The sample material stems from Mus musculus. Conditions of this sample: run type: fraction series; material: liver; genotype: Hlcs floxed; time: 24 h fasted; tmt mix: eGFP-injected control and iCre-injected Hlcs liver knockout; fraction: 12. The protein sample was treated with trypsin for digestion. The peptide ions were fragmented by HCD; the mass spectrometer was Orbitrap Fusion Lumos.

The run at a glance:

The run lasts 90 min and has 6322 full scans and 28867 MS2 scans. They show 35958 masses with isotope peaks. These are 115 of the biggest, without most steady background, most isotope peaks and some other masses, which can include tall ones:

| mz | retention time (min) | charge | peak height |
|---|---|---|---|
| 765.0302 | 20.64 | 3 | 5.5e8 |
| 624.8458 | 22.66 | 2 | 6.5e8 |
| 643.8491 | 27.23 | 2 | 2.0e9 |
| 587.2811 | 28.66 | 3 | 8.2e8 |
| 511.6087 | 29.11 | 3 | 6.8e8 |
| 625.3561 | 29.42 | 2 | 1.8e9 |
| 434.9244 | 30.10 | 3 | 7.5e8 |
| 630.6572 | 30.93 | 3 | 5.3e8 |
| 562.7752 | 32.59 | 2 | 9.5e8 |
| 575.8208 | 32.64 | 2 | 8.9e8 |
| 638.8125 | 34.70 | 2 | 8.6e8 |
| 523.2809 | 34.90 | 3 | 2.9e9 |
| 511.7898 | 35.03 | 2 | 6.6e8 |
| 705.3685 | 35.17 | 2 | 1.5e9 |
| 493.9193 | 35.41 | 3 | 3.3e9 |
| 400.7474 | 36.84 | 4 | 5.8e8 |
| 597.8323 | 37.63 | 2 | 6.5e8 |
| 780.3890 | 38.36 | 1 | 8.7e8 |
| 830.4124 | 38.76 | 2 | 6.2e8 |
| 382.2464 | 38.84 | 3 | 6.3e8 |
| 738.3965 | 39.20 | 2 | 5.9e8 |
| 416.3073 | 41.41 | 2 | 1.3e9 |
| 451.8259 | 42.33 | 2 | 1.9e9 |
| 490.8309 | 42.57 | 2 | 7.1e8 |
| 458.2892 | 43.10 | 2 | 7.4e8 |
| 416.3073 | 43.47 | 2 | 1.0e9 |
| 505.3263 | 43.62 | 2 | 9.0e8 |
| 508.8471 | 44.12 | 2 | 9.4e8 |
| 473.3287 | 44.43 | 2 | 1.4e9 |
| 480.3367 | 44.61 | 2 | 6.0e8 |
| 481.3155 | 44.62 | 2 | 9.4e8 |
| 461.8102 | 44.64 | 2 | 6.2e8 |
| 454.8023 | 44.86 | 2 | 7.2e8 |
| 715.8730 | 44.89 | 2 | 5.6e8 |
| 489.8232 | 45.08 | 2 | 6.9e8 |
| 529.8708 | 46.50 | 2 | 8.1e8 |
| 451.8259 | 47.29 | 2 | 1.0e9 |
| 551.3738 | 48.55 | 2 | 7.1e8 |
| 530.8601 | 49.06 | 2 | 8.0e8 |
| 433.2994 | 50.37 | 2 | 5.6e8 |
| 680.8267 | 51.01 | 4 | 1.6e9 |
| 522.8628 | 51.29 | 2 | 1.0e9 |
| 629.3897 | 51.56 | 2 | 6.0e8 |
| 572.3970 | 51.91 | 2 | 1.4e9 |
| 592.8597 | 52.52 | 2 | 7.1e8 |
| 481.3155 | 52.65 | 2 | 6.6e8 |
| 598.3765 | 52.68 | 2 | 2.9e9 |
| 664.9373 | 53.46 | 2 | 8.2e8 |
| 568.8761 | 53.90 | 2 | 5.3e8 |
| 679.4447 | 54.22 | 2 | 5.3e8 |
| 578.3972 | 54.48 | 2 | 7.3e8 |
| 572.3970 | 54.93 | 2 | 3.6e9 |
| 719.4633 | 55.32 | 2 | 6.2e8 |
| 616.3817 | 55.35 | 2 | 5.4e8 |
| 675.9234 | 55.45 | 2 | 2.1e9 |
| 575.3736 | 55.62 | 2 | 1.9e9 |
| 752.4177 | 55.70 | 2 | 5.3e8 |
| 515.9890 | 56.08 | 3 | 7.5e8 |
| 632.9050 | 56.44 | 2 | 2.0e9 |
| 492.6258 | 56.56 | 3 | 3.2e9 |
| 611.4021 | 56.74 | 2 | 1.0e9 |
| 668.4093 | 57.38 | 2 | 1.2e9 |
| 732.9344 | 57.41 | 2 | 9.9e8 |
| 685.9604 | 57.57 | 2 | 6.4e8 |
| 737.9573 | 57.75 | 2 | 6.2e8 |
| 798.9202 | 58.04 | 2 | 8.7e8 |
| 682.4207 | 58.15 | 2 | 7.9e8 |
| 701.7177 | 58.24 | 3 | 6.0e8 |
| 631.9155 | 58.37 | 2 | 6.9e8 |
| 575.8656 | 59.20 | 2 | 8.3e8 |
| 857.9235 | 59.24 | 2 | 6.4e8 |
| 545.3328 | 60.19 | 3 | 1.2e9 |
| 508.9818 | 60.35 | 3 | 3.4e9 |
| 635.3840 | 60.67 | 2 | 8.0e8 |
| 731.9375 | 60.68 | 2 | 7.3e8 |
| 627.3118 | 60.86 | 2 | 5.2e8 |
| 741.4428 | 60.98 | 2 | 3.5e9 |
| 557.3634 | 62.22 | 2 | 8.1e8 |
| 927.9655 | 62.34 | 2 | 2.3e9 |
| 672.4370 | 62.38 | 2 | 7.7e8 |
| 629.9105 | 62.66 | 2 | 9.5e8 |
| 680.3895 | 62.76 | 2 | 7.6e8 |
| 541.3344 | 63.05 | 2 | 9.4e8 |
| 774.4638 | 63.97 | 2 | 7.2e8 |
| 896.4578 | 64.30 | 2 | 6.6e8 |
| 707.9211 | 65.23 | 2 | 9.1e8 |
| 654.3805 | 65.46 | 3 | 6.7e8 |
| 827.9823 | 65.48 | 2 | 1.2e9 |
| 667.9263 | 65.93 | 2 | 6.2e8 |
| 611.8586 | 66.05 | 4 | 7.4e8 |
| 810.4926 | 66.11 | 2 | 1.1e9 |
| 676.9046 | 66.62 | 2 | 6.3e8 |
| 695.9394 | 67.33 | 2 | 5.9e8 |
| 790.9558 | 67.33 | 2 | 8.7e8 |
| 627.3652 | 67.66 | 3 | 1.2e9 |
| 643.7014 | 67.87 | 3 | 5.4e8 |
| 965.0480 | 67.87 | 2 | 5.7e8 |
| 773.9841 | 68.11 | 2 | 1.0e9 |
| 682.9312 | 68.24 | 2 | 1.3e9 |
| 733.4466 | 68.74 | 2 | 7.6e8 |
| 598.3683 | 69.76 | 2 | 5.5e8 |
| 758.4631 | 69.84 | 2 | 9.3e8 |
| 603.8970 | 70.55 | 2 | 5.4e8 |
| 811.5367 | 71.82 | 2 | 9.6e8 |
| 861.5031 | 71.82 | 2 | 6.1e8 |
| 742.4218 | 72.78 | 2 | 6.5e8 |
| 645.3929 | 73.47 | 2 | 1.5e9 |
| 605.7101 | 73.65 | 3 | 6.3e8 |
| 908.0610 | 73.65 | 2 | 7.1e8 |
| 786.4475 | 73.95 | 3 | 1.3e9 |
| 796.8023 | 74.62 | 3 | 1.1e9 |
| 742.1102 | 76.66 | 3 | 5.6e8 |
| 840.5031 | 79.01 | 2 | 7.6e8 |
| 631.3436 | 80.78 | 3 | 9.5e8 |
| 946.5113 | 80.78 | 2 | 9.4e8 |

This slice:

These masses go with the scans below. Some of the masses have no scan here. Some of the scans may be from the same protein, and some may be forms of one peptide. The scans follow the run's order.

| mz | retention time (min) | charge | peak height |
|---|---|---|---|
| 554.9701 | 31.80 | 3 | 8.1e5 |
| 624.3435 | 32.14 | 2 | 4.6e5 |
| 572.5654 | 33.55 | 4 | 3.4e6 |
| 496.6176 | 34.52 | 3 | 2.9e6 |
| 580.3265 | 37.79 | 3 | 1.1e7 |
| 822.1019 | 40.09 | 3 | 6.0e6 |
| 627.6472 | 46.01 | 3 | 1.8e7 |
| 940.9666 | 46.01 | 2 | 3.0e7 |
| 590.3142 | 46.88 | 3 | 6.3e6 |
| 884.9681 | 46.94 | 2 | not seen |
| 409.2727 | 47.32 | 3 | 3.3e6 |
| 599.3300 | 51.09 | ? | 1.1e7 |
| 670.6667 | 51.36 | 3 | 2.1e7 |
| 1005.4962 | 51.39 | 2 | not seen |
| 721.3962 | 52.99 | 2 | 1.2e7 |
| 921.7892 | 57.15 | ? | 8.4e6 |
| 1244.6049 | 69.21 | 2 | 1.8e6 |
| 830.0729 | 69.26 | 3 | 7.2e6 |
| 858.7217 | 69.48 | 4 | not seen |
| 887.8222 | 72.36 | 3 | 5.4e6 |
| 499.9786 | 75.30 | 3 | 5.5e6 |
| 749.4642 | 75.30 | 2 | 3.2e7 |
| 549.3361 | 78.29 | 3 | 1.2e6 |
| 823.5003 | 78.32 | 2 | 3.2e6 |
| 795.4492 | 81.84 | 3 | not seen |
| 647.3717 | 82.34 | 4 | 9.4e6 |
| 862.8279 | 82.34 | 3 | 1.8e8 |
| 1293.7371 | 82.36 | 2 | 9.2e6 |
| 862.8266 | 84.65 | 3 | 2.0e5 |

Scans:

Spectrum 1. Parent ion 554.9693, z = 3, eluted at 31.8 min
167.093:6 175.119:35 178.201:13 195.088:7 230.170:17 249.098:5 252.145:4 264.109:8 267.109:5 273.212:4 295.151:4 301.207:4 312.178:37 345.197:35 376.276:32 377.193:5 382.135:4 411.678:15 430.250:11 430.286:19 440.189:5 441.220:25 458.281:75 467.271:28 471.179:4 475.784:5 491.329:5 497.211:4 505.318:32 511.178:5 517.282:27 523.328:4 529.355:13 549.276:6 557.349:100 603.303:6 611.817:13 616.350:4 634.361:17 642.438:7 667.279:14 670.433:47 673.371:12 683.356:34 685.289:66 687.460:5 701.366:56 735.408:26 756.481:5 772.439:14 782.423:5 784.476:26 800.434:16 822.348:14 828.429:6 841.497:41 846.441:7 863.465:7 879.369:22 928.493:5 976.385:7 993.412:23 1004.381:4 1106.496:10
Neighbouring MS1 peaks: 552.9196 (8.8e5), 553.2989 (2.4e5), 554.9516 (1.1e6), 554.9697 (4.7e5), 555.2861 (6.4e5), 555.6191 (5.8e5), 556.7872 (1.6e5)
Proposed sequence: [+229.1629]-AESPSVQTEEK[+229.1629]
P(correct): 0.99
What each peak is:
- 701.366: b5
- 683.356: b5-H2O
- 376.276: y1
- 505.318: y2
- 517.282: b3
- 735.408: y4
- 230.170: tag ion
- 634.361: y3
- 800.434: b6
- 772.439: a6
- 673.371: a5
- 430.250: b2
- 846.441: y5-NH3
- 863.465: y5
- 928.493: b7
- 782.423: b6-H2O
- 273.212: a1
- 616.350: y3-H2O
- 301.207: b1
Further peaks fit a co-eluting peptide: [+229.1629]-DIVLNGHEDEHR (3+, m/z 554.95): y1 175.119, y2 312.178, y3 441.220, b2 458.281, b3 557.349, b4 670.433, y5 685.289, b5 784.476, y6 822.348, b6 841.497, y7 879.369, y8 993.412, y9 1106.496

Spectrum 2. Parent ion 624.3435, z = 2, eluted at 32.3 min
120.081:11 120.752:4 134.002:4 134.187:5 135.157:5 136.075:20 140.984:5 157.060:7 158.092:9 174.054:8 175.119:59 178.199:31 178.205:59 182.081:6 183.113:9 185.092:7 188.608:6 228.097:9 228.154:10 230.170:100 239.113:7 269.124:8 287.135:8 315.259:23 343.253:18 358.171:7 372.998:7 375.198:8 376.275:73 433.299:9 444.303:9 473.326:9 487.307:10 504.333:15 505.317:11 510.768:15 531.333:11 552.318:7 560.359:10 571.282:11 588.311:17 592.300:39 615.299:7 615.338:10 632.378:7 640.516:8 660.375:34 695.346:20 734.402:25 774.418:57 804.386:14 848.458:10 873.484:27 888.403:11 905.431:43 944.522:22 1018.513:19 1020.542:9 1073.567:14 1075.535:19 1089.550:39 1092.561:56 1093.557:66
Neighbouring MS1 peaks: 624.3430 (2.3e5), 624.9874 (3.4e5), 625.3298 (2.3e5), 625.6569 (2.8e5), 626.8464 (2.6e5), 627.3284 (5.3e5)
Proposed sequence: [+229.1629]-ITSENVAER
P(correct): 0.99
What each peak is:
- 230.170: tag ion
- 175.119: y1
- 774.418: b5
- 905.431: y8
- 660.375: b4
- 873.484: b6
- 315.259: a1
- 944.522: b7
- 343.253: b1
- 588.311: y5
- 1073.567: b8
- 804.386: y7
- 888.403: y8-NH3
- 571.282: y5-NH3
- 531.333: b3
- 615.338: p-H2O^2
- 444.303: b2
- 158.092: y1-NH3
- 287.135: y2-NH3
- 375.198: y3
- 632.378: a4
- 358.171: y3-NH3

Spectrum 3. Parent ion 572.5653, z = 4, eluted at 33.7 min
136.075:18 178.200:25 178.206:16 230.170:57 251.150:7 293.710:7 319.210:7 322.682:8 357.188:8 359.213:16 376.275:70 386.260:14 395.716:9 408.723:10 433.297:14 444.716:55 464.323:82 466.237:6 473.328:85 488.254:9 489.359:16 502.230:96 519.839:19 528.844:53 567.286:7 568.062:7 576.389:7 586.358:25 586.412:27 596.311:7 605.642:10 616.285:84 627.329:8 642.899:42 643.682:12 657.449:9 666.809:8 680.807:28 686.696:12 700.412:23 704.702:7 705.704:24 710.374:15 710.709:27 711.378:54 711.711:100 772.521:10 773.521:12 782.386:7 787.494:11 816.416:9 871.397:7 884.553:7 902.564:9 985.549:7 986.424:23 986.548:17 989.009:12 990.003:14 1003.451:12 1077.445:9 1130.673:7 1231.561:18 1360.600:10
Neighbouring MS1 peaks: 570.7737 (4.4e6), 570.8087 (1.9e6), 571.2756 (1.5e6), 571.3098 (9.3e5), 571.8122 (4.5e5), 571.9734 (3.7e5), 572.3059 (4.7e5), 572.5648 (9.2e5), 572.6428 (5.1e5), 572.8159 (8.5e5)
Proposed sequence: [+229.1629]-EEREDDIDEPK[+229.1629]PK[+229.1629]
P(correct): 0.99
What each peak is:
- 502.230: b6^2
- 473.328: y2
- 616.285: b8^2
- 464.323: y4^2
- 376.275: y1
- 230.170: tag ion
- 444.716: b5^2
- 528.844: y5^2
- 642.899: y7^2
- 680.807: b9^2
- 586.358: y6^2
- 700.412: y8^2
- 986.424: b6-NH3
- 519.839: y5-H2O^2
- 1231.561: b8
- 359.213: b1
- 643.682: y12^3
- 1003.451: b6
- 1360.600: b9
- 605.642: b11^3
- 488.254: b2
- 322.682: b3^2
- 627.329: b3-NH3
- 568.062: p-H2O^4
- 871.397: b5-NH3

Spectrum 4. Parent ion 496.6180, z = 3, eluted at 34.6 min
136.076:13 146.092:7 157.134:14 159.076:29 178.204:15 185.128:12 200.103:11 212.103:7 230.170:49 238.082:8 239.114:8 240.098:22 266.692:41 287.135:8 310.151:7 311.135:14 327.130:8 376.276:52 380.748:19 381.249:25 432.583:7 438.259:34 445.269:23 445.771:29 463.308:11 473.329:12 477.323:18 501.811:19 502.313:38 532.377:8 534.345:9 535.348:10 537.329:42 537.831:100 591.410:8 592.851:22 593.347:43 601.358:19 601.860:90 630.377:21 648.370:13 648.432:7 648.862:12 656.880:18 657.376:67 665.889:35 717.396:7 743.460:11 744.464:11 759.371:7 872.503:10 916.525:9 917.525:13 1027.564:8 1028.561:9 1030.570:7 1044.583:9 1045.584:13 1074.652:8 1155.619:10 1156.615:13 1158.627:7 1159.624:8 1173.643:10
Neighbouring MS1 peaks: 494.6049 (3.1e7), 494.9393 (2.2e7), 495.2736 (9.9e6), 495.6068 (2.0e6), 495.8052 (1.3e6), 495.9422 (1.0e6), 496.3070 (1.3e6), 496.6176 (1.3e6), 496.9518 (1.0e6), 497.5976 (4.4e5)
Proposed sequence: SAQQALELDRK[+229.1629]
P(correct): 0.99
What each peak is:
- 376.276: y1
- 230.170: tag ion
- 537.329: y7^2
- 266.692: y2^2
- 159.076: b2
- 445.269: y5^2
- 592.851: y8-NH3^2
- 630.377: y3-NH3
- 501.811: y6^2
- 601.358: y8^2
- 380.748: y4^2
- 656.880: y9-NH3^2
- 743.460: y4-NH3
- 872.503: y5-NH3
- 287.135: b3
- 532.377: y2

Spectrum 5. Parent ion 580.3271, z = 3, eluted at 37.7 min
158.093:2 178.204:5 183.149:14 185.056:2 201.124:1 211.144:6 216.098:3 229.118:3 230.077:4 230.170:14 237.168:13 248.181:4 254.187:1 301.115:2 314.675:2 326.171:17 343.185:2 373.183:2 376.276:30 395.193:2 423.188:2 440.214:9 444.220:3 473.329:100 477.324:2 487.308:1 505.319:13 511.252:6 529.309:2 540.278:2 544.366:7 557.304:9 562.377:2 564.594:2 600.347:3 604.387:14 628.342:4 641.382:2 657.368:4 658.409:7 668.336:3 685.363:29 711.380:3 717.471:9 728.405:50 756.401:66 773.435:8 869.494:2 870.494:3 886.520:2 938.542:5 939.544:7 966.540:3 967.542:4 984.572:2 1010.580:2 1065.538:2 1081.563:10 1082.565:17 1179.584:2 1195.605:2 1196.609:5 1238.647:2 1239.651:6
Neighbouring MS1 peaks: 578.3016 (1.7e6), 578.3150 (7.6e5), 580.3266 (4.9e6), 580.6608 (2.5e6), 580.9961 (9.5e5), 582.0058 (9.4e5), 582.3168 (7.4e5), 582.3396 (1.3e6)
Proposed sequence: RSEALAGAPLDNAPK[+229.1629]
P(correct): 0.99
What each peak is:
- 473.329: y2
- 756.401: b8
- 728.405: a8
- 376.276: y1
- 685.363: b7
- 326.171: internal PLD
- 230.170: tag ion
- 183.149: internal PL-CO
- 237.168: y2^2
- 1081.563: b11
- 440.214: internal PLDN
- 557.304: b5
- 773.435: y5
- 544.366: y3
- 658.409: y4
- 511.252: internal PLDNA
- 211.144: internal PL
- 938.542: a10
- 230.077: internal DN
- 657.368: a7
- 628.342: b6
- 966.540: b10
- 229.118: internal LD
- 600.347: a6
- 444.220: b4
- 668.336: b7-NH3
- 869.494: y6-NH3
- 314.675: b6^2
- 301.115: internal DNA
- 641.382: y4-NH3
- 529.309: a5
- 373.183: b3
- 343.185: b7^2
- 540.278: b5-NH3
- 886.520: y6
- 1195.605: b12
- 201.124: internal LD-CO

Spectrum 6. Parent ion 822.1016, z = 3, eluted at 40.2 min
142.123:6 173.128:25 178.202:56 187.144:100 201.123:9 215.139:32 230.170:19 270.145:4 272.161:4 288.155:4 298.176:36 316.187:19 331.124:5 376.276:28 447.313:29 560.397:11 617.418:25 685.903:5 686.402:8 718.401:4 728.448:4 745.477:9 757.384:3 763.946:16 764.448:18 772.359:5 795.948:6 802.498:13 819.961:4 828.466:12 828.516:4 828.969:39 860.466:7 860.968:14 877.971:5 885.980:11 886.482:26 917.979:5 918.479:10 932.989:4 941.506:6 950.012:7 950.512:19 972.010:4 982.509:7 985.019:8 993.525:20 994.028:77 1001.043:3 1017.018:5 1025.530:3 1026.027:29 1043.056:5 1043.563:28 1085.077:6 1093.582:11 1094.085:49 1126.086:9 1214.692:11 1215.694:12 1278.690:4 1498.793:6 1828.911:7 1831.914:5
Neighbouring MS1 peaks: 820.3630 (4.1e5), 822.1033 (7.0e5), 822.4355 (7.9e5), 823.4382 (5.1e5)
Proposed sequence: TITVSQDEGVRPSTTM[+15.9949]QGLAK[+229.1629]
P(correct): 0.98
What each peak is:
- 187.144: a2
- 298.176: b3-H2O
- 215.139: b2
- 447.313: y2
- 376.276: y1
- 617.418: y4
- 993.525: y17-CH4SO^2
- 316.187: b3
- 230.170: tag ion
- 764.448: y13-CH4SO^2 isotope
- 763.946: y13-CH4SO^2
- 1215.694: y10-CH4SO isotope
- 828.466: y14-CH4SO^2
- 1214.692: y10-CH4SO
- 560.397: y3
- 885.980: y15-CH4SO^2
- 918.479: y15^2 isotope
- 745.477: y5
- 860.466: y14^2
- 795.948: y13^2
- 331.124: internal SQD
- 917.979: y15^2
- 1017.018: y17-NH3^2
- 270.145: internal TVS-H2O
- 728.448: y5-NH3
- 828.516: y6-CH4SO
- 288.155: internal TVS
- 1278.690: y10
- 1025.530: y17^2

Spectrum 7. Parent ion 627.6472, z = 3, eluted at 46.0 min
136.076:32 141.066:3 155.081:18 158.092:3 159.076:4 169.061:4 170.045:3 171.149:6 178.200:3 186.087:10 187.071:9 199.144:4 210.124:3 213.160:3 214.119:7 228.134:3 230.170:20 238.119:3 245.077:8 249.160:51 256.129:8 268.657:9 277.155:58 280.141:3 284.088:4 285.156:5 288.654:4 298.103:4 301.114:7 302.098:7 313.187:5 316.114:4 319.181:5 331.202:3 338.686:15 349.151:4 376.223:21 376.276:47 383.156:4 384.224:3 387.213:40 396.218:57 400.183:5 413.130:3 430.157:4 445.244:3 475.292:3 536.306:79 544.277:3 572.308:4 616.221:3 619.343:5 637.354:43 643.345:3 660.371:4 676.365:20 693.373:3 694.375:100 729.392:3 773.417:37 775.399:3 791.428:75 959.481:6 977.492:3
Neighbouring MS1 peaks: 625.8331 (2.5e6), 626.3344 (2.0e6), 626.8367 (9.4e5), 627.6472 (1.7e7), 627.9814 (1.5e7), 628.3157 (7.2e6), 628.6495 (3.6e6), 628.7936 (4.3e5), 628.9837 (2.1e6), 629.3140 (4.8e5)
Proposed sequence: YLVVNADEGEPGTC[+57.0215]K[+229.1629]
P(correct): 0.99
What each peak is:
- 694.375: y4
- 536.306: y2
- 791.428: y5
- 277.155: b2
- 396.218: y5^2
- 249.160: a2
- 376.276: y1
- 637.354: y3
- 387.213: y5-H2O^2
- 773.417: y5-H2O
- 136.076: immonium Y
- 376.223: b3
- 676.365: y4-H2O
- 230.170: tag ion
- 155.081: internal PG
- 338.686: y4-H2O^2
- 186.087: internal NA
- 187.071: internal AD
- 268.657: y2^2
- 256.129: internal PGT
- 245.077: internal DE
- 214.119: internal VN
- 301.114: internal NAD
- 302.098: internal DEG
- 171.149: internal VV-CO
- 959.481: y7-H2O
- 619.343: y3-H2O
- 400.183: internal VNAD
- 313.187: internal VVN
- 285.156: internal VNA
- 319.181: y3^2
- 660.371: b6
- 199.144: internal VV
- 430.157: internal NADE
- 298.103: internal ADE-H2O
- 159.076: internal GT
- 284.088: internal DEG-H2O
- 316.114: internal ADE
- 572.308: b5-NH3
- 158.092: internal NA-CO
- 475.292: b4
- 238.119: internal PGT-H2O
- 977.492: y7
- 775.399: b7
- 384.224: internal VVNA
- 141.066: internal GT-H2O
- 643.345: b6-NH3
- 213.160: internal LV

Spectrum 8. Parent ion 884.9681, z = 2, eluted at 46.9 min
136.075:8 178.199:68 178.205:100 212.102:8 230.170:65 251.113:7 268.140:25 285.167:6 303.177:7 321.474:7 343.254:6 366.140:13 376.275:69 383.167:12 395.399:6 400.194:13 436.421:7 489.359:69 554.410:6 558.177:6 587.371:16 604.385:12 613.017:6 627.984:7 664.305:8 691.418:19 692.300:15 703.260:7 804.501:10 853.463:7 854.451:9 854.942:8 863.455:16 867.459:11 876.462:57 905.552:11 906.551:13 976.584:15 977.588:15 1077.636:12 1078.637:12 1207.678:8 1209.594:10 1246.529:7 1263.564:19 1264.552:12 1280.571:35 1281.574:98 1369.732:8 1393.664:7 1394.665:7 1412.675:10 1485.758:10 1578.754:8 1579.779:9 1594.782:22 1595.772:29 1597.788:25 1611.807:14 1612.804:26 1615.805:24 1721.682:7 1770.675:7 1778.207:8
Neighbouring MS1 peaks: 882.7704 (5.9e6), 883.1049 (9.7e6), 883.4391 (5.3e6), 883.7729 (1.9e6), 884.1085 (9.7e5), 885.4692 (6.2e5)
Proposed sequence: QRDYETATLSDIK[+229.1629]
P(correct): 0.99
What each peak is:
- 489.359: y2
- 376.275: y1
- 230.170: tag ion
- 1280.571: b11
- 268.140: b2-NH3
- 691.418: y4
- 977.588: y7 isotope
- 692.300: b5
- 976.584: y7
- 906.551: y6 isotope
- 400.194: b3
- 383.167: b3-NH3
- 1078.637: y8 isotope
- 1077.636: y8
- 604.385: y3
- 905.552: y6
- 804.501: y5
- 1369.732: y10
- 136.075: immonium Y
- 664.305: a5
- 1394.665: b12 isotope
- 1393.664: b12
- 285.167: b2

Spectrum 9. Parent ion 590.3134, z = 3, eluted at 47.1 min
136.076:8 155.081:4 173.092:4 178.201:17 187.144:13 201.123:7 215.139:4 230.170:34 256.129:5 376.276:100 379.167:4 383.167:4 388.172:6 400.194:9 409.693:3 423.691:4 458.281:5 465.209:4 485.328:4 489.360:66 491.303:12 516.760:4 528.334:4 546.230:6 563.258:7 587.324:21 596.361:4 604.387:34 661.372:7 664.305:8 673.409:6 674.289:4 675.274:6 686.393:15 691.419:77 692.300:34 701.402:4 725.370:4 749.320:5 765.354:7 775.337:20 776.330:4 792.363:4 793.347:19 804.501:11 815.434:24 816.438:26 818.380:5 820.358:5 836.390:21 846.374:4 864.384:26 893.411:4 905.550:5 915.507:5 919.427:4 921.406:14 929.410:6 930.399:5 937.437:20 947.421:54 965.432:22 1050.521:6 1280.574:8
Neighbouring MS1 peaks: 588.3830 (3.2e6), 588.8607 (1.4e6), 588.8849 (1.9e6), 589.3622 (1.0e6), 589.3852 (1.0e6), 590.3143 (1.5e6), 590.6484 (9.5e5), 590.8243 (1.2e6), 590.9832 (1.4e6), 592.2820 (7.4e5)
The same neutral mass as scan 8, at another charge and at about the same time. Recurring here: that scan's b5, b11, y1, y2, y3, y4, y5 and y6.
Proposed sequence: QRDYETATLSDIK[+229.1629]
P(correct): 0.99
What each peak is:
- 376.276: y1
- 691.419: y4
- 489.360: y2
- 947.421: b8-H2O
- 692.300: b5
- 230.170: tag ion
- 604.387: y3
- 864.384: b7
- 965.432: b8
- 836.390: a7
- 937.437: a8
- 775.337: b6-H2O
- 793.347: b6
- 187.144: internal TL-CO
- 804.501: y5
- 400.194: b3
- 664.305: a5
- 1280.574: b11
- 136.076: immonium Y
- 563.258: b4
- 765.354: a6
- 201.123: internal LS
- 673.409: y4-H2O
- 388.172: b6-H2O^2
- 546.230: b4-NH3
- 675.274: b5-NH3
- 905.550: y6
- 423.691: b7-H2O^2
- 846.374: b7-H2O
- 215.139: internal TL
- 383.167: b3-NH3
- 674.289: b5-H2O
- 173.092: internal TA
- 155.081: internal TA-H2O

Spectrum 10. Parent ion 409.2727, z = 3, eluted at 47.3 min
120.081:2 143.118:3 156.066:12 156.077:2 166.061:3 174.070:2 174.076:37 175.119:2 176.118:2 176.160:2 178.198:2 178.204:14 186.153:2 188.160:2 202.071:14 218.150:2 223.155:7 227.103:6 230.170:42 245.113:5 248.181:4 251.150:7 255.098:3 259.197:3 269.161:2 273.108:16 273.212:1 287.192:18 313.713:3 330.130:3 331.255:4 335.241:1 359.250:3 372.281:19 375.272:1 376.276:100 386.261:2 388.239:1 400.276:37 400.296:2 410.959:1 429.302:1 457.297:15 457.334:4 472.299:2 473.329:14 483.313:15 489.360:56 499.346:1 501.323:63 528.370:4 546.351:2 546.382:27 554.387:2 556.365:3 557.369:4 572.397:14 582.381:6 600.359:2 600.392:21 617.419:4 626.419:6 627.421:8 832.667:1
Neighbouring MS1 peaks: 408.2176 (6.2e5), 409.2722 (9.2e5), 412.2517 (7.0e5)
Proposed sequence: [+229.1629]-GLTVHLK[+229.1629]
P(correct): 0.80
What each peak is:
- 376.276: y1
- 501.323: b3
- 489.360: y2
- 230.170: tag ion
- 400.276: b2
- 600.392: b4
- 372.281: a2
- 287.192: b1
- 483.313: b3-H2O
- 473.329: a3
- 572.397: a4
- 251.150: internal HL
- 223.155: internal HL-CO
- 626.419: y3
- 582.381: b4-H2O
- 359.250: y1-NH3
- 259.197: a1
- 313.713: y3^2

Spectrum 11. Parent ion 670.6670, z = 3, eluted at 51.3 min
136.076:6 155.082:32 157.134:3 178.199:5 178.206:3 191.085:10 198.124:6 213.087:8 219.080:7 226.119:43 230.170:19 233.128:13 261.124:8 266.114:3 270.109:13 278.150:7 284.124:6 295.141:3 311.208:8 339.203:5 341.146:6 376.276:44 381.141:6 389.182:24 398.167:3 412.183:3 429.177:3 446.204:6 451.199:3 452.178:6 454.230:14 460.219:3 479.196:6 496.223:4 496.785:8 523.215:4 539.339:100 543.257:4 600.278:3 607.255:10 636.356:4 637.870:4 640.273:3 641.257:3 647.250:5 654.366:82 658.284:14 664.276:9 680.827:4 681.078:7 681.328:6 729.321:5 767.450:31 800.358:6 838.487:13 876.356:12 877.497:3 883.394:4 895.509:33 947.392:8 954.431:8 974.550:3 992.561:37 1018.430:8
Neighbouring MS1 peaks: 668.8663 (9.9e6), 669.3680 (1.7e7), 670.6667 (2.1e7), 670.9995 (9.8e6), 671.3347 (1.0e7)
Proposed sequence: M[+15.9949]APYQGPDAAPGALDYK[+229.1629]
P(correct): 0.99
What each peak is:
- 539.339: y2
- 654.366: y3
- 376.276: y1
- 226.119: internal APG
- 992.561: y7
- 895.509: y6
- 155.082: b2-CH4SO
- 767.450: y4
- 389.182: internal PYQ
- 230.170: tag ion
- 454.230: internal PGALD
- 658.284: internal PYQGPD
- 838.487: y5
- 233.128: internal PY-CO
- 270.109: internal GPD
- 876.356: b8
- 607.255: b5
- 191.085: a2
- 664.276: b6
- 496.785: y7^2
- 213.087: internal PD
- 954.431: b10-CH4SO
- 1018.430: b10
- 261.124: internal PY
- 947.392: b9
- 219.080: b2
- 284.124: internal PDA
- 479.196: b4
- 446.204: internal PYQG
- 136.076: immonium Y
- 341.146: internal GPDA
- 339.203: internal PGAL
- 647.250: b6-NH3
- 883.394: b9-CH4SO
- 636.356: y3-H2O
- 543.257: b5-CH4SO
- 600.278: b6-CH4SO
- 451.199: a4
- 398.167: internal QGPD
- 460.219: internal APYQ
- 877.497: y6-H2O
- 974.550: y7-H2O

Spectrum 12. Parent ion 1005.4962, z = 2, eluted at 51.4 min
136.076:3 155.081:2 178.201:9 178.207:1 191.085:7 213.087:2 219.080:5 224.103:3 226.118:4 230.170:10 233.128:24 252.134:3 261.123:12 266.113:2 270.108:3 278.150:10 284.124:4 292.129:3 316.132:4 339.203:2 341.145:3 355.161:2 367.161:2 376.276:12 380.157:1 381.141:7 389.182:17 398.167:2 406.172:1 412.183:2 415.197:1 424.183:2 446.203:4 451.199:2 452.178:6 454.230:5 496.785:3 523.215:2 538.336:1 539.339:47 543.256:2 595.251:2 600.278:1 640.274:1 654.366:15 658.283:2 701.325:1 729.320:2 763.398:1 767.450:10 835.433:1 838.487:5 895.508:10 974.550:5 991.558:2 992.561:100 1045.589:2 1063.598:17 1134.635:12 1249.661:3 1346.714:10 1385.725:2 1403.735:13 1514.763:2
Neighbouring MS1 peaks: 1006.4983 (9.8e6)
Same neutral mass as scan 11, in a different charge state and at about the same time. Shared peaks include that scan's b2, y1, y2, y3, y4, y5, y6 and y7.
Proposed sequence: M[+15.9949]APYQGPDAAPGALDYK[+229.1629]
P(correct): 0.99
What each peak is:
- 992.561: y7
- 539.339: y2
- 233.128: internal PY-CO
- 389.182: internal PYQ
- 1063.598: y8
- 654.366: y3
- 1403.735: y12
- 376.276: y1
- 261.123: internal PY
- 1134.635: y9
- 1346.714: y11
- 895.508: y6
- 767.450: y4
- 230.170: tag ion
- 191.085: a2
- 219.080: b2
- 454.230: internal PGALD
- 974.550: y7-H2O
- 838.487: y5
- 284.124: internal PDA
- 316.132: b3
- 446.203: internal PYQG
- 226.118: internal APG
- 252.134: b3-CH4SO
- 136.076: immonium Y
- 270.108: internal GPD
- 292.129: internal YQ
- 1249.661: y10
- 341.145: internal GPDA
- 213.087: internal PD
- 1514.763: y13-NH3
- 1385.725: y12-H2O
- 355.161: internal PDAA
- 658.283: internal PYQGPD
- 543.256: b5-CH4SO
- 155.081: b2-CH4SO
- 1045.589: y8-H2O
- 398.167: internal QGPD
- 339.203: internal PGAL
- 600.278: b6-CH4SO
- 415.197: b4-CH4SO

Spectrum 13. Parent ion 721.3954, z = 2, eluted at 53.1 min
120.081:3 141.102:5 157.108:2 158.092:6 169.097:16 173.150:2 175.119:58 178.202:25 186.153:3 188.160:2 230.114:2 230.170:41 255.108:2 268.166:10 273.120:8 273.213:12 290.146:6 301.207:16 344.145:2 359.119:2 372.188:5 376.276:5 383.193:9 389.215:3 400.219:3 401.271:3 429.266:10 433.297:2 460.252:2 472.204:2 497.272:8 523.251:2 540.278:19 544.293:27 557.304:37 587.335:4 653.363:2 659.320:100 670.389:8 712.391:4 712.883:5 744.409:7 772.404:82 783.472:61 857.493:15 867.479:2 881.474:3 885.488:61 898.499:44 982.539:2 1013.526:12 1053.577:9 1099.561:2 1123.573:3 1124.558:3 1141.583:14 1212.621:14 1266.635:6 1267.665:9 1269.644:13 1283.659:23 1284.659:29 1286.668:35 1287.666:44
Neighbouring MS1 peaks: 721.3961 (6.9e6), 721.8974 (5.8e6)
Proposed sequence: [+229.1629]-AQDDLIPAVDR
P(correct): 0.99
What each peak is:
- 659.320: b4
- 772.404: b5
- 783.472: y7
- 885.488: b6
- 175.119: y1
- 898.499: y8
- 230.170: tag ion
- 557.304: y5
- 544.293: b3
- 540.278: y5-NH3
- 301.207: b1
- 169.097: internal PA
- 857.493: a6
- 1141.583: y10
- 1013.526: y9
- 273.213: a1
- 429.266: b2
- 268.166: internal PAV
- 383.193: internal PAVD
- 1053.577: b8
- 1267.665: b10
- 273.120: y2-NH3
- 670.389: y6
- 744.409: a5
- 158.092: y1-NH3
- 290.146: y2
- 372.188: y3-NH3
- 141.102: internal PA-CO
- 712.883: p-NH3^2
- 712.391: p-H2O^2
- 389.215: y3
- 401.271: a2
- 1124.558: y10-NH3
- 1123.573: y10-H2O
- 881.474: y8-NH3
- 982.539: b7
- 472.204: internal QDDL
- 359.119: internal QDD
- 460.252: y4
- 157.108: y1-H2O
- 344.145: internal DDL
- 867.479: b6-H2O
- 653.363: y6-NH3

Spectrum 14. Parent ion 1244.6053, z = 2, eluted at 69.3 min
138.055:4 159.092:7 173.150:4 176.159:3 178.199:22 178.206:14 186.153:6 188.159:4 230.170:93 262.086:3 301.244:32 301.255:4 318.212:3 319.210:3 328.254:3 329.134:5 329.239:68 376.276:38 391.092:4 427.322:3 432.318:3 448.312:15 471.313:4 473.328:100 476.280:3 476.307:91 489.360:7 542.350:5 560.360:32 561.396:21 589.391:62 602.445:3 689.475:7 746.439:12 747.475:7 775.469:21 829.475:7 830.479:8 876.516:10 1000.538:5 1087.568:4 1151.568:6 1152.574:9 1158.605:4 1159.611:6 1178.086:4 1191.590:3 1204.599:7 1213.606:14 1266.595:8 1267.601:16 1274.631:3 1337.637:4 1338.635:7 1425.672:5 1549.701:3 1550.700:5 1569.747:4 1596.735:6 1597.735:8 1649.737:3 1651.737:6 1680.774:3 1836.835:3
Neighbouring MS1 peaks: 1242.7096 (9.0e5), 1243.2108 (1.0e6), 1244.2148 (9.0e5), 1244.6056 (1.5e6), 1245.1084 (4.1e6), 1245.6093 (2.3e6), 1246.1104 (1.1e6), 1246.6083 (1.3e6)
Proposed sequence: [+229.1629]-VFIWTC[+57.0215]DDASGNM[+15.9949]WSPK[+229.1629]
P(correct): 0.99
What each peak is:
- 473.328: y2
- 230.170: tag ion
- 476.307: b2
- 329.239: b1
- 589.391: b3
- 376.276: y1
- 301.244: a1
- 560.360: y3
- 561.396: a3
- 775.469: b4
- 448.312: a2
- 746.439: y4
- 876.516: b5
- 1266.595: b8
- 1204.599: y9-H2O
- 159.092: immonium W
- 747.475: a4
- 829.475: y5-CH4SO
- 1151.568: b7
- 1000.538: y7-CH4SO
- 542.350: y3-H2O
- 1087.568: y8-CH4SO
- 1337.637: b9
- 1158.605: y9-CH4SO
- 391.092: internal C[+57.0215]DD
- 1649.737: y13-CH4SO
- 262.086: internal TC[+57.0215]

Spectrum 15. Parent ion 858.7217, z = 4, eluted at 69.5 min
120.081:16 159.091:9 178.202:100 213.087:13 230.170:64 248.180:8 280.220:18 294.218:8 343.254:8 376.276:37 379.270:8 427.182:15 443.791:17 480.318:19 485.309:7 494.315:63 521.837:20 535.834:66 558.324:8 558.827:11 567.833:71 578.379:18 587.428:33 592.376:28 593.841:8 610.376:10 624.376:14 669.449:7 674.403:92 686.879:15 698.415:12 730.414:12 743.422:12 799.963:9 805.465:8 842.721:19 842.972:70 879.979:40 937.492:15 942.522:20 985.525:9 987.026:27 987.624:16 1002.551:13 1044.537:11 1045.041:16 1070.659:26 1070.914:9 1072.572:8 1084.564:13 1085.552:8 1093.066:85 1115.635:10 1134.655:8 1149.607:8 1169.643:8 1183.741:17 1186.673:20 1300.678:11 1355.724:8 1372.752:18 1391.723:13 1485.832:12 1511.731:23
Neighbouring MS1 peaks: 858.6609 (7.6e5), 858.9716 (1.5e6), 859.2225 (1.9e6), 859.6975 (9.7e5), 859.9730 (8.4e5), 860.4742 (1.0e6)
Proposed sequence: [+229.1629]-K[+229.1629]PTTTM[+15.9949]IPDVDC[+57.0215]LLWAIGRDPNSK[+229.1629]
P(correct): 0.99
What each peak is:
- 674.403: y4
- 1093.066: y17^2
- 567.833: b6^2
- 842.972: p-CH4SO^4 isotope
- 230.170: tag ion
- 494.315: b5^2
- 879.979: y13^2
- 376.276: y1
- 587.428: b1
- 987.026: y15^2
- 1070.659: b6-CH4SO
- 1186.673: y9
- 842.721: p-CH4SO^4
- 1372.752: y10
- 443.791: b4^2
- 1183.741: b7-CH4SO
- 987.624: b5
- 1045.041: y16^2 isotope
- 937.492: y14^2
- 427.182: internal PDVD
- 686.879: y10^2
- 624.376: b7^2
- 213.087: internal PD
- 1002.551: y7
- 1485.832: y11
- 743.422: y11^2
- 730.414: b9^2
- 1044.537: y16^2
- 558.827: b6-H2O^2
- 1115.635: y8
- 985.525: y7-NH3
- 159.091: immonium W
- 799.963: y12^2
- 294.218: b1^2
- 1134.655: b6
- 593.841: y9^2
- 558.324: y8^2
- 1149.607: y18^2
- 1355.724: y10-NH3
- 1169.643: y9-NH3
- 485.309: b5-H2O^2

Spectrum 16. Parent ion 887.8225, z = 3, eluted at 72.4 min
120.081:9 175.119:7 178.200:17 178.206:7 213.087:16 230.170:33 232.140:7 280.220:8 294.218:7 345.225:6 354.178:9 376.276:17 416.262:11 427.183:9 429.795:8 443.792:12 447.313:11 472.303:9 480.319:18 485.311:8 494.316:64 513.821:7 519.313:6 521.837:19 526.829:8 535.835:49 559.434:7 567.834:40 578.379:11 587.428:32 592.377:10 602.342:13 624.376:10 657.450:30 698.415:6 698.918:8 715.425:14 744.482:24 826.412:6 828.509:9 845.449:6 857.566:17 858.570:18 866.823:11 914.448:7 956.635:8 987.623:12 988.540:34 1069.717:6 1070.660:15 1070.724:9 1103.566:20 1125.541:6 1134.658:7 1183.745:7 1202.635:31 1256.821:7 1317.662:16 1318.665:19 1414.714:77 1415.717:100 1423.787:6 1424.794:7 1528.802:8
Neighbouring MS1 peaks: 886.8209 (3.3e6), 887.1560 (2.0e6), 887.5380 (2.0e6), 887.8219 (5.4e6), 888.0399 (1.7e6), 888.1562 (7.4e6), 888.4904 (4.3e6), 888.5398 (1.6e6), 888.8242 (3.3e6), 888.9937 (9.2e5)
Against scan 15, the neutral mass is about 770.41 Da lighter. Shared peaks include scan 15's b1, b1^2, b4^2, b5, b5^2, b6, b6^2 and b7^2. Moved by the same mass: scan 15's y7 to 232.140 (y2 here), y8 to 345.225 (y3 here), y9 to 416.262 (y4 here), y10 to 602.342 (y5 here), y11 to 715.425 (y6 here).
Proposed sequence: [+229.1629]-K[+229.1629]PTTTM[+15.9949]IPDVDC[+57.0215]LLWAIGR
P(correct): 0.99
What each peak is:
- 1415.717: y12 isotope
- 1414.714: y12
- 494.316: b5^2
- 567.834: b6^2
- 988.540: y8
- 230.170: tag ion
- 587.428: b1
- 1202.635: y10
- 1103.566: y9
- 1318.665: y11 isotope
- 1317.662: y11
- 213.087: internal PD
- 1070.660: b6-CH4SO
- 715.425: y6
- 602.342: y5
- 443.792: b4^2
- 987.623: b5
- 416.262: y4
- 624.376: b7^2
- 427.183: internal PDVD
- 828.509: y7
- 485.311: b5-H2O^2
- 1183.745: b7-CH4SO
- 294.218: b1^2
- 1134.658: b6
- 559.434: a1
- 232.140: y2
- 175.119: y1
- 345.225: y3

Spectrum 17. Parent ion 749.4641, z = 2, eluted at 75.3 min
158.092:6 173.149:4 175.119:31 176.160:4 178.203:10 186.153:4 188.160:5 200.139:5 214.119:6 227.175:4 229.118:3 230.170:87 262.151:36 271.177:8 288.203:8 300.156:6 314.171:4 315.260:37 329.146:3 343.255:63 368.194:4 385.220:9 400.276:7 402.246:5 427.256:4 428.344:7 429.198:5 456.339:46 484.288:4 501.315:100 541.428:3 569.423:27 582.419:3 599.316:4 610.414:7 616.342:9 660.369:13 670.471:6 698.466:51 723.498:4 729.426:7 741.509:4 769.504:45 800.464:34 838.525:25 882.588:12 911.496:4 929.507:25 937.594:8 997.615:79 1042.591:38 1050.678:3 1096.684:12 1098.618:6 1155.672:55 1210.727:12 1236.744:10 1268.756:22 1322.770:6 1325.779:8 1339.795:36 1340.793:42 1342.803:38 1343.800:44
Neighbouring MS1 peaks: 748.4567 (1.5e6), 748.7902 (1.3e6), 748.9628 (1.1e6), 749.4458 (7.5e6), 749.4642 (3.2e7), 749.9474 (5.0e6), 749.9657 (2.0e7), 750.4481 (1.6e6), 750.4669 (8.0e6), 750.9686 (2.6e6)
Proposed sequence: [+229.1629]-LLLEALDVNIR
P(correct): 0.99
What each peak is:
- 501.315: y4
- 230.170: tag ion
- 997.615: b7
- 343.255: b1
- 1155.672: y10
- 698.466: b4
- 456.339: b2
- 769.504: b5
- 1042.591: y9
- 315.260: a1
- 800.464: y7
- 175.119: y1
- 569.423: b3
- 929.507: y8
- 882.588: b6
- 1210.727: b9
- 1096.684: b8
- 385.220: y3-NH3
- 616.342: y5
- 271.177: y2-NH3
- 288.203: y2
- 729.426: y6
- 428.344: a2
- 158.092: y1-NH3
- 670.471: a4
- 214.119: internal VN
- 300.156: internal ALD
- 402.246: y3
- 429.198: internal EALD
- 599.316: y5-NH3
- 427.256: internal LLEA
- 911.496: y8-H2O
- 484.288: y4-NH3
- 227.175: internal LL
- 741.509: a5
- 314.171: internal LEA
- 541.428: a3
- 329.146: internal DVN
- 229.118: internal LD
Further peaks fit a co-eluting peptide: [+229.1629]-LGPLLDVLADSR (2+, m/z 749.44): y2 262.151, b2 400.276, b4 610.414, y6 660.369, b5 723.498, b6 838.525, b7 937.594, b8 1050.678, y10 1098.618, b10 1236.744

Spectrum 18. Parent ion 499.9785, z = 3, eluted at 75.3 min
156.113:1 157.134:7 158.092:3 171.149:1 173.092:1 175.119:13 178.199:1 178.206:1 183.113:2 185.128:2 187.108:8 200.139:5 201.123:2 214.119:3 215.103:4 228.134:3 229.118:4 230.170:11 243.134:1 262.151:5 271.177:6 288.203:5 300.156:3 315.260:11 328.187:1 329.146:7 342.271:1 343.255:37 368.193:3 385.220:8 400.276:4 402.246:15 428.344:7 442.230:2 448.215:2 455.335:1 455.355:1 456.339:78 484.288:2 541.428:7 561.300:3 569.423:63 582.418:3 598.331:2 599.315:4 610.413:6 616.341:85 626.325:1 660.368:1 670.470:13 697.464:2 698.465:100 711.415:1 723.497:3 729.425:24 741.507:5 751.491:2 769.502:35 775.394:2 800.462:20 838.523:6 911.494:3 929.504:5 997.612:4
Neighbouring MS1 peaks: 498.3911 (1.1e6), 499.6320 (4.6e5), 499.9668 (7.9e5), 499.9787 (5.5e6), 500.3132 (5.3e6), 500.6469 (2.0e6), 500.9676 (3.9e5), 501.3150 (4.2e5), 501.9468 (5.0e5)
Same neutral mass as scan 17, in a different charge state and at about the same time. Recurring here: that scan's b7, y1, y2, y3, y5, y6, y7 and y8.
Proposed sequence: [+229.1629]-LLLEALDVNIR
P(correct): 0.99
What each peak is:
- 698.465: b4
- 616.341: y5
- 456.339: b2
- 569.423: b3
- 343.255: b1
- 769.502: b5
- 729.425: y6
- 800.462: y7
- 402.246: y3
- 670.470: a4
- 175.119: y1
- 230.170: tag ion
- 315.260: a1
- 385.220: y3-NH3
- 187.108: internal DV-CO
- 329.146: internal DVN
- 157.134: internal AL-CO
- 428.344: a2
- 541.428: a3
- 271.177: y2-NH3
- 200.139: internal NI-CO
- 929.504: y8
- 741.507: a5
- 288.203: y2
- 229.118: internal LD
- 215.103: internal DV
- 997.612: b7
- 599.315: y5-NH3
- 214.119: internal VN
- 911.494: y8-H2O
- 228.134: internal NI
- 300.156: internal ALD
- 158.092: y1-NH3
- 751.491: b5-H2O
- 442.230: internal LDVN
- 185.128: internal AL
- 484.288: y4-NH3
- 598.331: y5-H2O
- 201.123: internal LD-CO
- 243.134: internal LE
- 711.415: y6-H2O
- 328.187: internal LDV

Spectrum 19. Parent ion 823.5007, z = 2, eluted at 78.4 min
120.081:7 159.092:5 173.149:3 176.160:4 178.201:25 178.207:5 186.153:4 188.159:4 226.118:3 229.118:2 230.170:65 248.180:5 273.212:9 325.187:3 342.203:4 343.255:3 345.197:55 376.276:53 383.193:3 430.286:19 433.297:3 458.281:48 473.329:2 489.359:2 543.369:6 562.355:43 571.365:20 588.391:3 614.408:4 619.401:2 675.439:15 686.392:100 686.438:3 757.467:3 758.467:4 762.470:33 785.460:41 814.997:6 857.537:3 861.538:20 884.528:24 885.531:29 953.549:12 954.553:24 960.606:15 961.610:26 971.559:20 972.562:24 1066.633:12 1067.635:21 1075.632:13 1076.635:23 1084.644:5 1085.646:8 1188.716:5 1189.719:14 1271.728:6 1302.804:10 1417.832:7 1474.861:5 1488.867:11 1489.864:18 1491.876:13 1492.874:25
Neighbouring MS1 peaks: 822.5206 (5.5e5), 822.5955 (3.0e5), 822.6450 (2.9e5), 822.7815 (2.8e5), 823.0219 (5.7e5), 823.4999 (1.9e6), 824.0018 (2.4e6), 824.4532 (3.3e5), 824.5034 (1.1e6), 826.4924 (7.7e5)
Proposed sequence: [+229.1629]-DLIDVVSLWK[+229.1629]
P(correct): 0.99
What each peak is:
- 686.392: b4
- 230.170: tag ion
- 345.197: b1
- 376.276: y1
- 458.281: b2
- 562.355: y2
- 785.460: b5
- 762.470: y4
- 884.528: b6
- 972.562: b7 isotope
- 861.538: y5
- 971.559: b7
- 571.365: b3
- 430.286: a2
- 675.439: y3
- 960.606: y6
- 1075.632: y7
- 953.549: b7-H2O
- 1066.633: b8-H2O
- 543.369: a3
- 1084.644: b8
- 159.092: immonium W
- 1188.716: y8
- 342.203: internal LID
- 757.467: a5
- 229.118: internal ID

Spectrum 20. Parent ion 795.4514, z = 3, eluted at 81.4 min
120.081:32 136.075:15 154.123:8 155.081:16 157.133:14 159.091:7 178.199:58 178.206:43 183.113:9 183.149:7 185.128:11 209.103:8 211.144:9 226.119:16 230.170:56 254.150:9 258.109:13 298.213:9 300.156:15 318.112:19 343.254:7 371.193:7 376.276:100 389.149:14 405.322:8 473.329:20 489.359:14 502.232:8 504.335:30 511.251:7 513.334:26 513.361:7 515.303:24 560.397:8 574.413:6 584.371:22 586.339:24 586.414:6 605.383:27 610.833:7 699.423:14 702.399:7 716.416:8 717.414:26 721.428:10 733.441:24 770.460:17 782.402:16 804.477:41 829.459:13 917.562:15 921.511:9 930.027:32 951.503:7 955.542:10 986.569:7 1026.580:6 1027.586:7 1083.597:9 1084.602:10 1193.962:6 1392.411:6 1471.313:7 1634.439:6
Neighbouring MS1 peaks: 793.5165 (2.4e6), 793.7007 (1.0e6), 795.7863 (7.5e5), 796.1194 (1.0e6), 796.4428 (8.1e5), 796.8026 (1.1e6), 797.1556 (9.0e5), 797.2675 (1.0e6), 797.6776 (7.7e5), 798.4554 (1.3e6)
Proposed sequence: MADAIILAIAGGQELLAQTQK[+229.1629]
P(correct): 0.90
What each peak is:
- 376.276: y1
- 230.170: tag ion
- 804.477: y5
- 504.335: y2
- 605.383: y3
- 733.441: y4
- 318.112: b3
- 917.562: y6
- 300.156: internal DAI
- 389.149: b4
- 258.109: internal ADA
- 298.213: internal AII
- 716.416: y4-NH3
- 502.232: b5
- 371.193: internal QEL

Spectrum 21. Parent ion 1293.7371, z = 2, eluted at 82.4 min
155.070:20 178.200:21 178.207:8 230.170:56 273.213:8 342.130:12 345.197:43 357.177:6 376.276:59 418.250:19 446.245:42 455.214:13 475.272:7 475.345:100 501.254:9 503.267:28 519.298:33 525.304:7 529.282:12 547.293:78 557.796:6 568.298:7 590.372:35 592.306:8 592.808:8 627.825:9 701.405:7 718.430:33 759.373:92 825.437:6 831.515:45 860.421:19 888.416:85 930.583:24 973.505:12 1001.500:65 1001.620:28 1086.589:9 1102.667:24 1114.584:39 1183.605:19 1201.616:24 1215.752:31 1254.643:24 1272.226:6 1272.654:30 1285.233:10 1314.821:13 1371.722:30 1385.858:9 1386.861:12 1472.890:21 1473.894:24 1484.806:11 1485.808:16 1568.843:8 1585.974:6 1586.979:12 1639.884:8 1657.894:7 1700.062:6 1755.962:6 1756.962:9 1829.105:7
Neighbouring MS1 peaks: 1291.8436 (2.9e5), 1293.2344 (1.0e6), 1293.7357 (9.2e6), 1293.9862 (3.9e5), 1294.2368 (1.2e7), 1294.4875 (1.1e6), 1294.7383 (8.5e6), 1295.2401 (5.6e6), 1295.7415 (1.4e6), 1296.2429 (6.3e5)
Proposed sequence: [+229.1629]-DTTPDELLSAVLTAVLQDVK[+229.1629]
P(correct): 0.99
What each peak is:
- 475.345: y2
- 759.373: b5
- 888.416: b6
- 547.293: b3
- 1001.500: b7
- 376.276: y1
- 230.170: tag ion
- 831.515: y5
- 345.197: b1
- 446.245: b2
- 1114.584: b8
- 590.372: y3
- 519.298: a3
- 718.430: y4
- 1215.752: y9
- 1371.722: b11
- 1272.654: b10
- 1001.620: y7
- 1201.616: b9
- 1473.894: y12 isotope
- 930.583: y6
- 1102.667: y8
- 1254.643: b10-H2O
- 1472.890: y12
- 1183.605: b9-H2O
- 860.421: a6
- 418.250: a2
- 1485.808: b12 isotope
- 1314.821: y10
- 455.214: internal PDEL
- 1386.861: y11 isotope
- 529.282: b3-H2O
- 973.505: a7
- 342.130: internal PDE
- 1484.806: b12
- 1285.233: p-NH3^2
- 1756.962: b15 isotope
- 1385.858: y11
- 1086.589: a8
- 568.298: internal PDELL
- 701.405: y4-NH3
- 1755.962: b15
- 1585.974: y13
- 357.177: internal LQD

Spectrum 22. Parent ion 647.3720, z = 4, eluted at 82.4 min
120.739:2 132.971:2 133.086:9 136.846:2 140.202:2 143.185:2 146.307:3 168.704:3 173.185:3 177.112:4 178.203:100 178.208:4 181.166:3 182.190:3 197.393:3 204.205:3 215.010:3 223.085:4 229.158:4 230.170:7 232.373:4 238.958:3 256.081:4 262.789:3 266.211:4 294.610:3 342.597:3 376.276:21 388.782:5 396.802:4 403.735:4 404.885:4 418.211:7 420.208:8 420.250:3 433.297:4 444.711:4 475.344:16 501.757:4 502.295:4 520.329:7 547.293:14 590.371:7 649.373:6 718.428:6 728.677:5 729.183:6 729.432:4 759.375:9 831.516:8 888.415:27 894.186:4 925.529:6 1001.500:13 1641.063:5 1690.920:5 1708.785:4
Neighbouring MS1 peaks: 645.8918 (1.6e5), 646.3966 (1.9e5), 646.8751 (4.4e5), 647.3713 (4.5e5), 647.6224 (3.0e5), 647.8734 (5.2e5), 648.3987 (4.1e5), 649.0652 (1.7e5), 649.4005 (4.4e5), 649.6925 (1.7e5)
The same neutral mass as scan 21, in a different charge state and at about the same time. The peaks in common include that scan's b5, b6, b7, y1, y2, y3, y4 and y5.
Proposed sequence: [+229.1629]-DTTPDELLSAVLTAVLQDVK[+229.1629]
P(correct): 0.90
What each peak is:
- 888.415: b6
- 376.276: y1
- 475.344: y2
- 547.293: b3
- 1001.500: b7
- 759.375: b5
- 831.516: y5
- 590.371: y3
- 230.170: tag ion
- 718.428: y4

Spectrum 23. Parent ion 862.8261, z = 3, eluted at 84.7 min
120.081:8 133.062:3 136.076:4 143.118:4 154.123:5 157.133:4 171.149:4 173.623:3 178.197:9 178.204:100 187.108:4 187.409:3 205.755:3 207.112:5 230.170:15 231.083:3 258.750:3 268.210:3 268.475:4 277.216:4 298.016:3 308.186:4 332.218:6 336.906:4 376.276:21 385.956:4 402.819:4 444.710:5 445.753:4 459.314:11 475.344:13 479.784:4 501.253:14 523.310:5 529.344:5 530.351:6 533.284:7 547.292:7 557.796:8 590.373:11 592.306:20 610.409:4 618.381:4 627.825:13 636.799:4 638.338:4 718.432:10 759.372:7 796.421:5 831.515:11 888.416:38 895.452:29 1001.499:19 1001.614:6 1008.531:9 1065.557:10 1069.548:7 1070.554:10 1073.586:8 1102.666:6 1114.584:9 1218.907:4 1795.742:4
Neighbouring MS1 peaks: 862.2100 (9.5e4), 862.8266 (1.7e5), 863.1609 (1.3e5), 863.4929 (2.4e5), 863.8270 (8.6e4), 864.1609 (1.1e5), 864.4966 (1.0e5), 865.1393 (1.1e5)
The same neutral mass as scan 22, in a different charge state, but 2 min later. The peaks in common include that scan's b5, b6, b7, y1, y2, y3, y4 and y5.
Proposed sequence: [+229.1629]-DTTPDELLSAVLTAVLQDVK[+229.1629]
P(correct): 0.99
What each peak is:
- 888.416: b6
- 376.276: y1
- 1001.499: b7
- 230.170: tag ion
- 475.344: y2
- 590.373: y3
- 831.515: y5
- 718.432: y4
- 1114.584: b8
- 547.292: b3
- 759.372: b5
- 1102.666: y8
- 1001.614: y7

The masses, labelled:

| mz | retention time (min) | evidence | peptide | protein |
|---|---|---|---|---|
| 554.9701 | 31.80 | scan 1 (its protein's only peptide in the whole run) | [+229.1629]-AESPSVQTEEK[+229.1629] | Ccpg1 (rests on one peptide) |
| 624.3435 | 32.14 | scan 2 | [+229.1629]-ITSENVAER | Acaa1b |
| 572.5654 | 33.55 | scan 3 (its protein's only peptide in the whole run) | [+229.1629]-EEREDDIDEPK[+229.1629]PK[+229.1629] | Ccar1 (rests on one peptide) |
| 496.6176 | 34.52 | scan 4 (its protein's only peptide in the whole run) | SAQQALELDRK[+229.1629] | Sart3 (rests on one peptide) |
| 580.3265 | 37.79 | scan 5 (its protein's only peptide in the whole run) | RSEALAGAPLDNAPK[+229.1629] | Mrpl12 (rests on one peptide) |
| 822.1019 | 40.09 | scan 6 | TITVSQDEGVRPSTTM[+15.9949]QGLAK[+229.1629] | Acaa1b (or a close relative) |
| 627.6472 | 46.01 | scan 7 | YLVVNADEGEPGTC[+57.0215]K[+229.1629] | Ndufv1 |
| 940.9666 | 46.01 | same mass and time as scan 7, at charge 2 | YLVVNADEGEPGTC[+57.0215]K[+229.1629] | Ndufv1 |
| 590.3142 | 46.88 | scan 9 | QRDYETATLSDIK[+229.1629] | Actn4 |
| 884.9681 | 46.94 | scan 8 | QRDYETATLSDIK[+229.1629] | Actn4 |
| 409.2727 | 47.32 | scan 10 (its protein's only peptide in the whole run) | [+229.1629]-GLTVHLK[+229.1629] (uncertain) | C1ra (or a close relative), if the peptide is right (rests on one peptide) |
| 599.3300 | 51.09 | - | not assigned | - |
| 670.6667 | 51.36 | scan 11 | M[+15.9949]APYQGPDAAPGALDYK[+229.1629] | Actn4 |
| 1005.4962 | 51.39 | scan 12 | M[+15.9949]APYQGPDAAPGALDYK[+229.1629] | Actn4 |
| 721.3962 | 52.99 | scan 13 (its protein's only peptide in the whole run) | [+229.1629]-AQDDLIPAVDR | Shfl (rests on one peptide) |
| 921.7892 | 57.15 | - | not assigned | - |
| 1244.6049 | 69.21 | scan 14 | [+229.1629]-VFIWTC[+57.0215]DDASGNM[+15.9949]WSPK[+229.1629] | Sec13 |
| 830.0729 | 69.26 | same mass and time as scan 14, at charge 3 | [+229.1629]-VFIWTC[+57.0215]DDASGNM[+15.9949]WSPK[+229.1629] | Sec13 |
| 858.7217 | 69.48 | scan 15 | [+229.1629]-K[+229.1629]PTTTM[+15.9949]IPDVDC[+57.0215]LLWAIGRDPNSK[+229.1629] | Gsr |
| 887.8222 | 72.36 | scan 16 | [+229.1629]-K[+229.1629]PTTTM[+15.9949]IPDVDC[+57.0215]LLWAIGR | Gsr |
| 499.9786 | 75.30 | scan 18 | [+229.1629]-LLLEALDVNIR | Bbox1 |
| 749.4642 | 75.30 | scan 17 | [+229.1629]-LLLEALDVNIR | Bbox1 |
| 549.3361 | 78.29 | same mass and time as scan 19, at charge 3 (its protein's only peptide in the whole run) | [+229.1629]-DLIDVVSLWK[+229.1629] | Fbxo6 (rests on one peptide) |
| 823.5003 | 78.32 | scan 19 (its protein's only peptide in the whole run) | [+229.1629]-DLIDVVSLWK[+229.1629] | Fbxo6 (rests on one peptide) |
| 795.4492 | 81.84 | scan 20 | MADAIILAIAGGQELLAQTQK[+229.1629] | Sec31a |
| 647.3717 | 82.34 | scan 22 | [+229.1629]-DTTPDELLSAVLTAVLQDVK[+229.1629] | Acaa1b |
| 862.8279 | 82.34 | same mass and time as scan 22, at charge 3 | [+229.1629]-DTTPDELLSAVLTAVLQDVK[+229.1629] | Acaa1b |
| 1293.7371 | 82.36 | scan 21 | [+229.1629]-DTTPDELLSAVLTAVLQDVK[+229.1629] | Acaa1b |
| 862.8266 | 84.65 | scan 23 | [+229.1629]-DTTPDELLSAVLTAVLQDVK[+229.1629] | Acaa1b |

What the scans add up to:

- Scans 2, 6, 21, 22 and 23: 3 peptides of 3-ketoacyl-CoA thiolase B, peroxisomal (Acaa1b, Q8VCH0). These scans cover residues 58-77, 183-191 and 239-259 of its 424 residues. 1 of the peptides could also come from a close relative.
- Scans 8, 9, 11 and 12: 2 peptides of Alpha-actinin-4 (Actn4, P57780). These scans cover residues 439-451 and 884-900 of its 912 residues.
- Scans 15 and 16: 2 peptides of Glutathione reductase, mitochondrial (Gsr, P47791). These scans cover residues 295-318 of its 500 residues.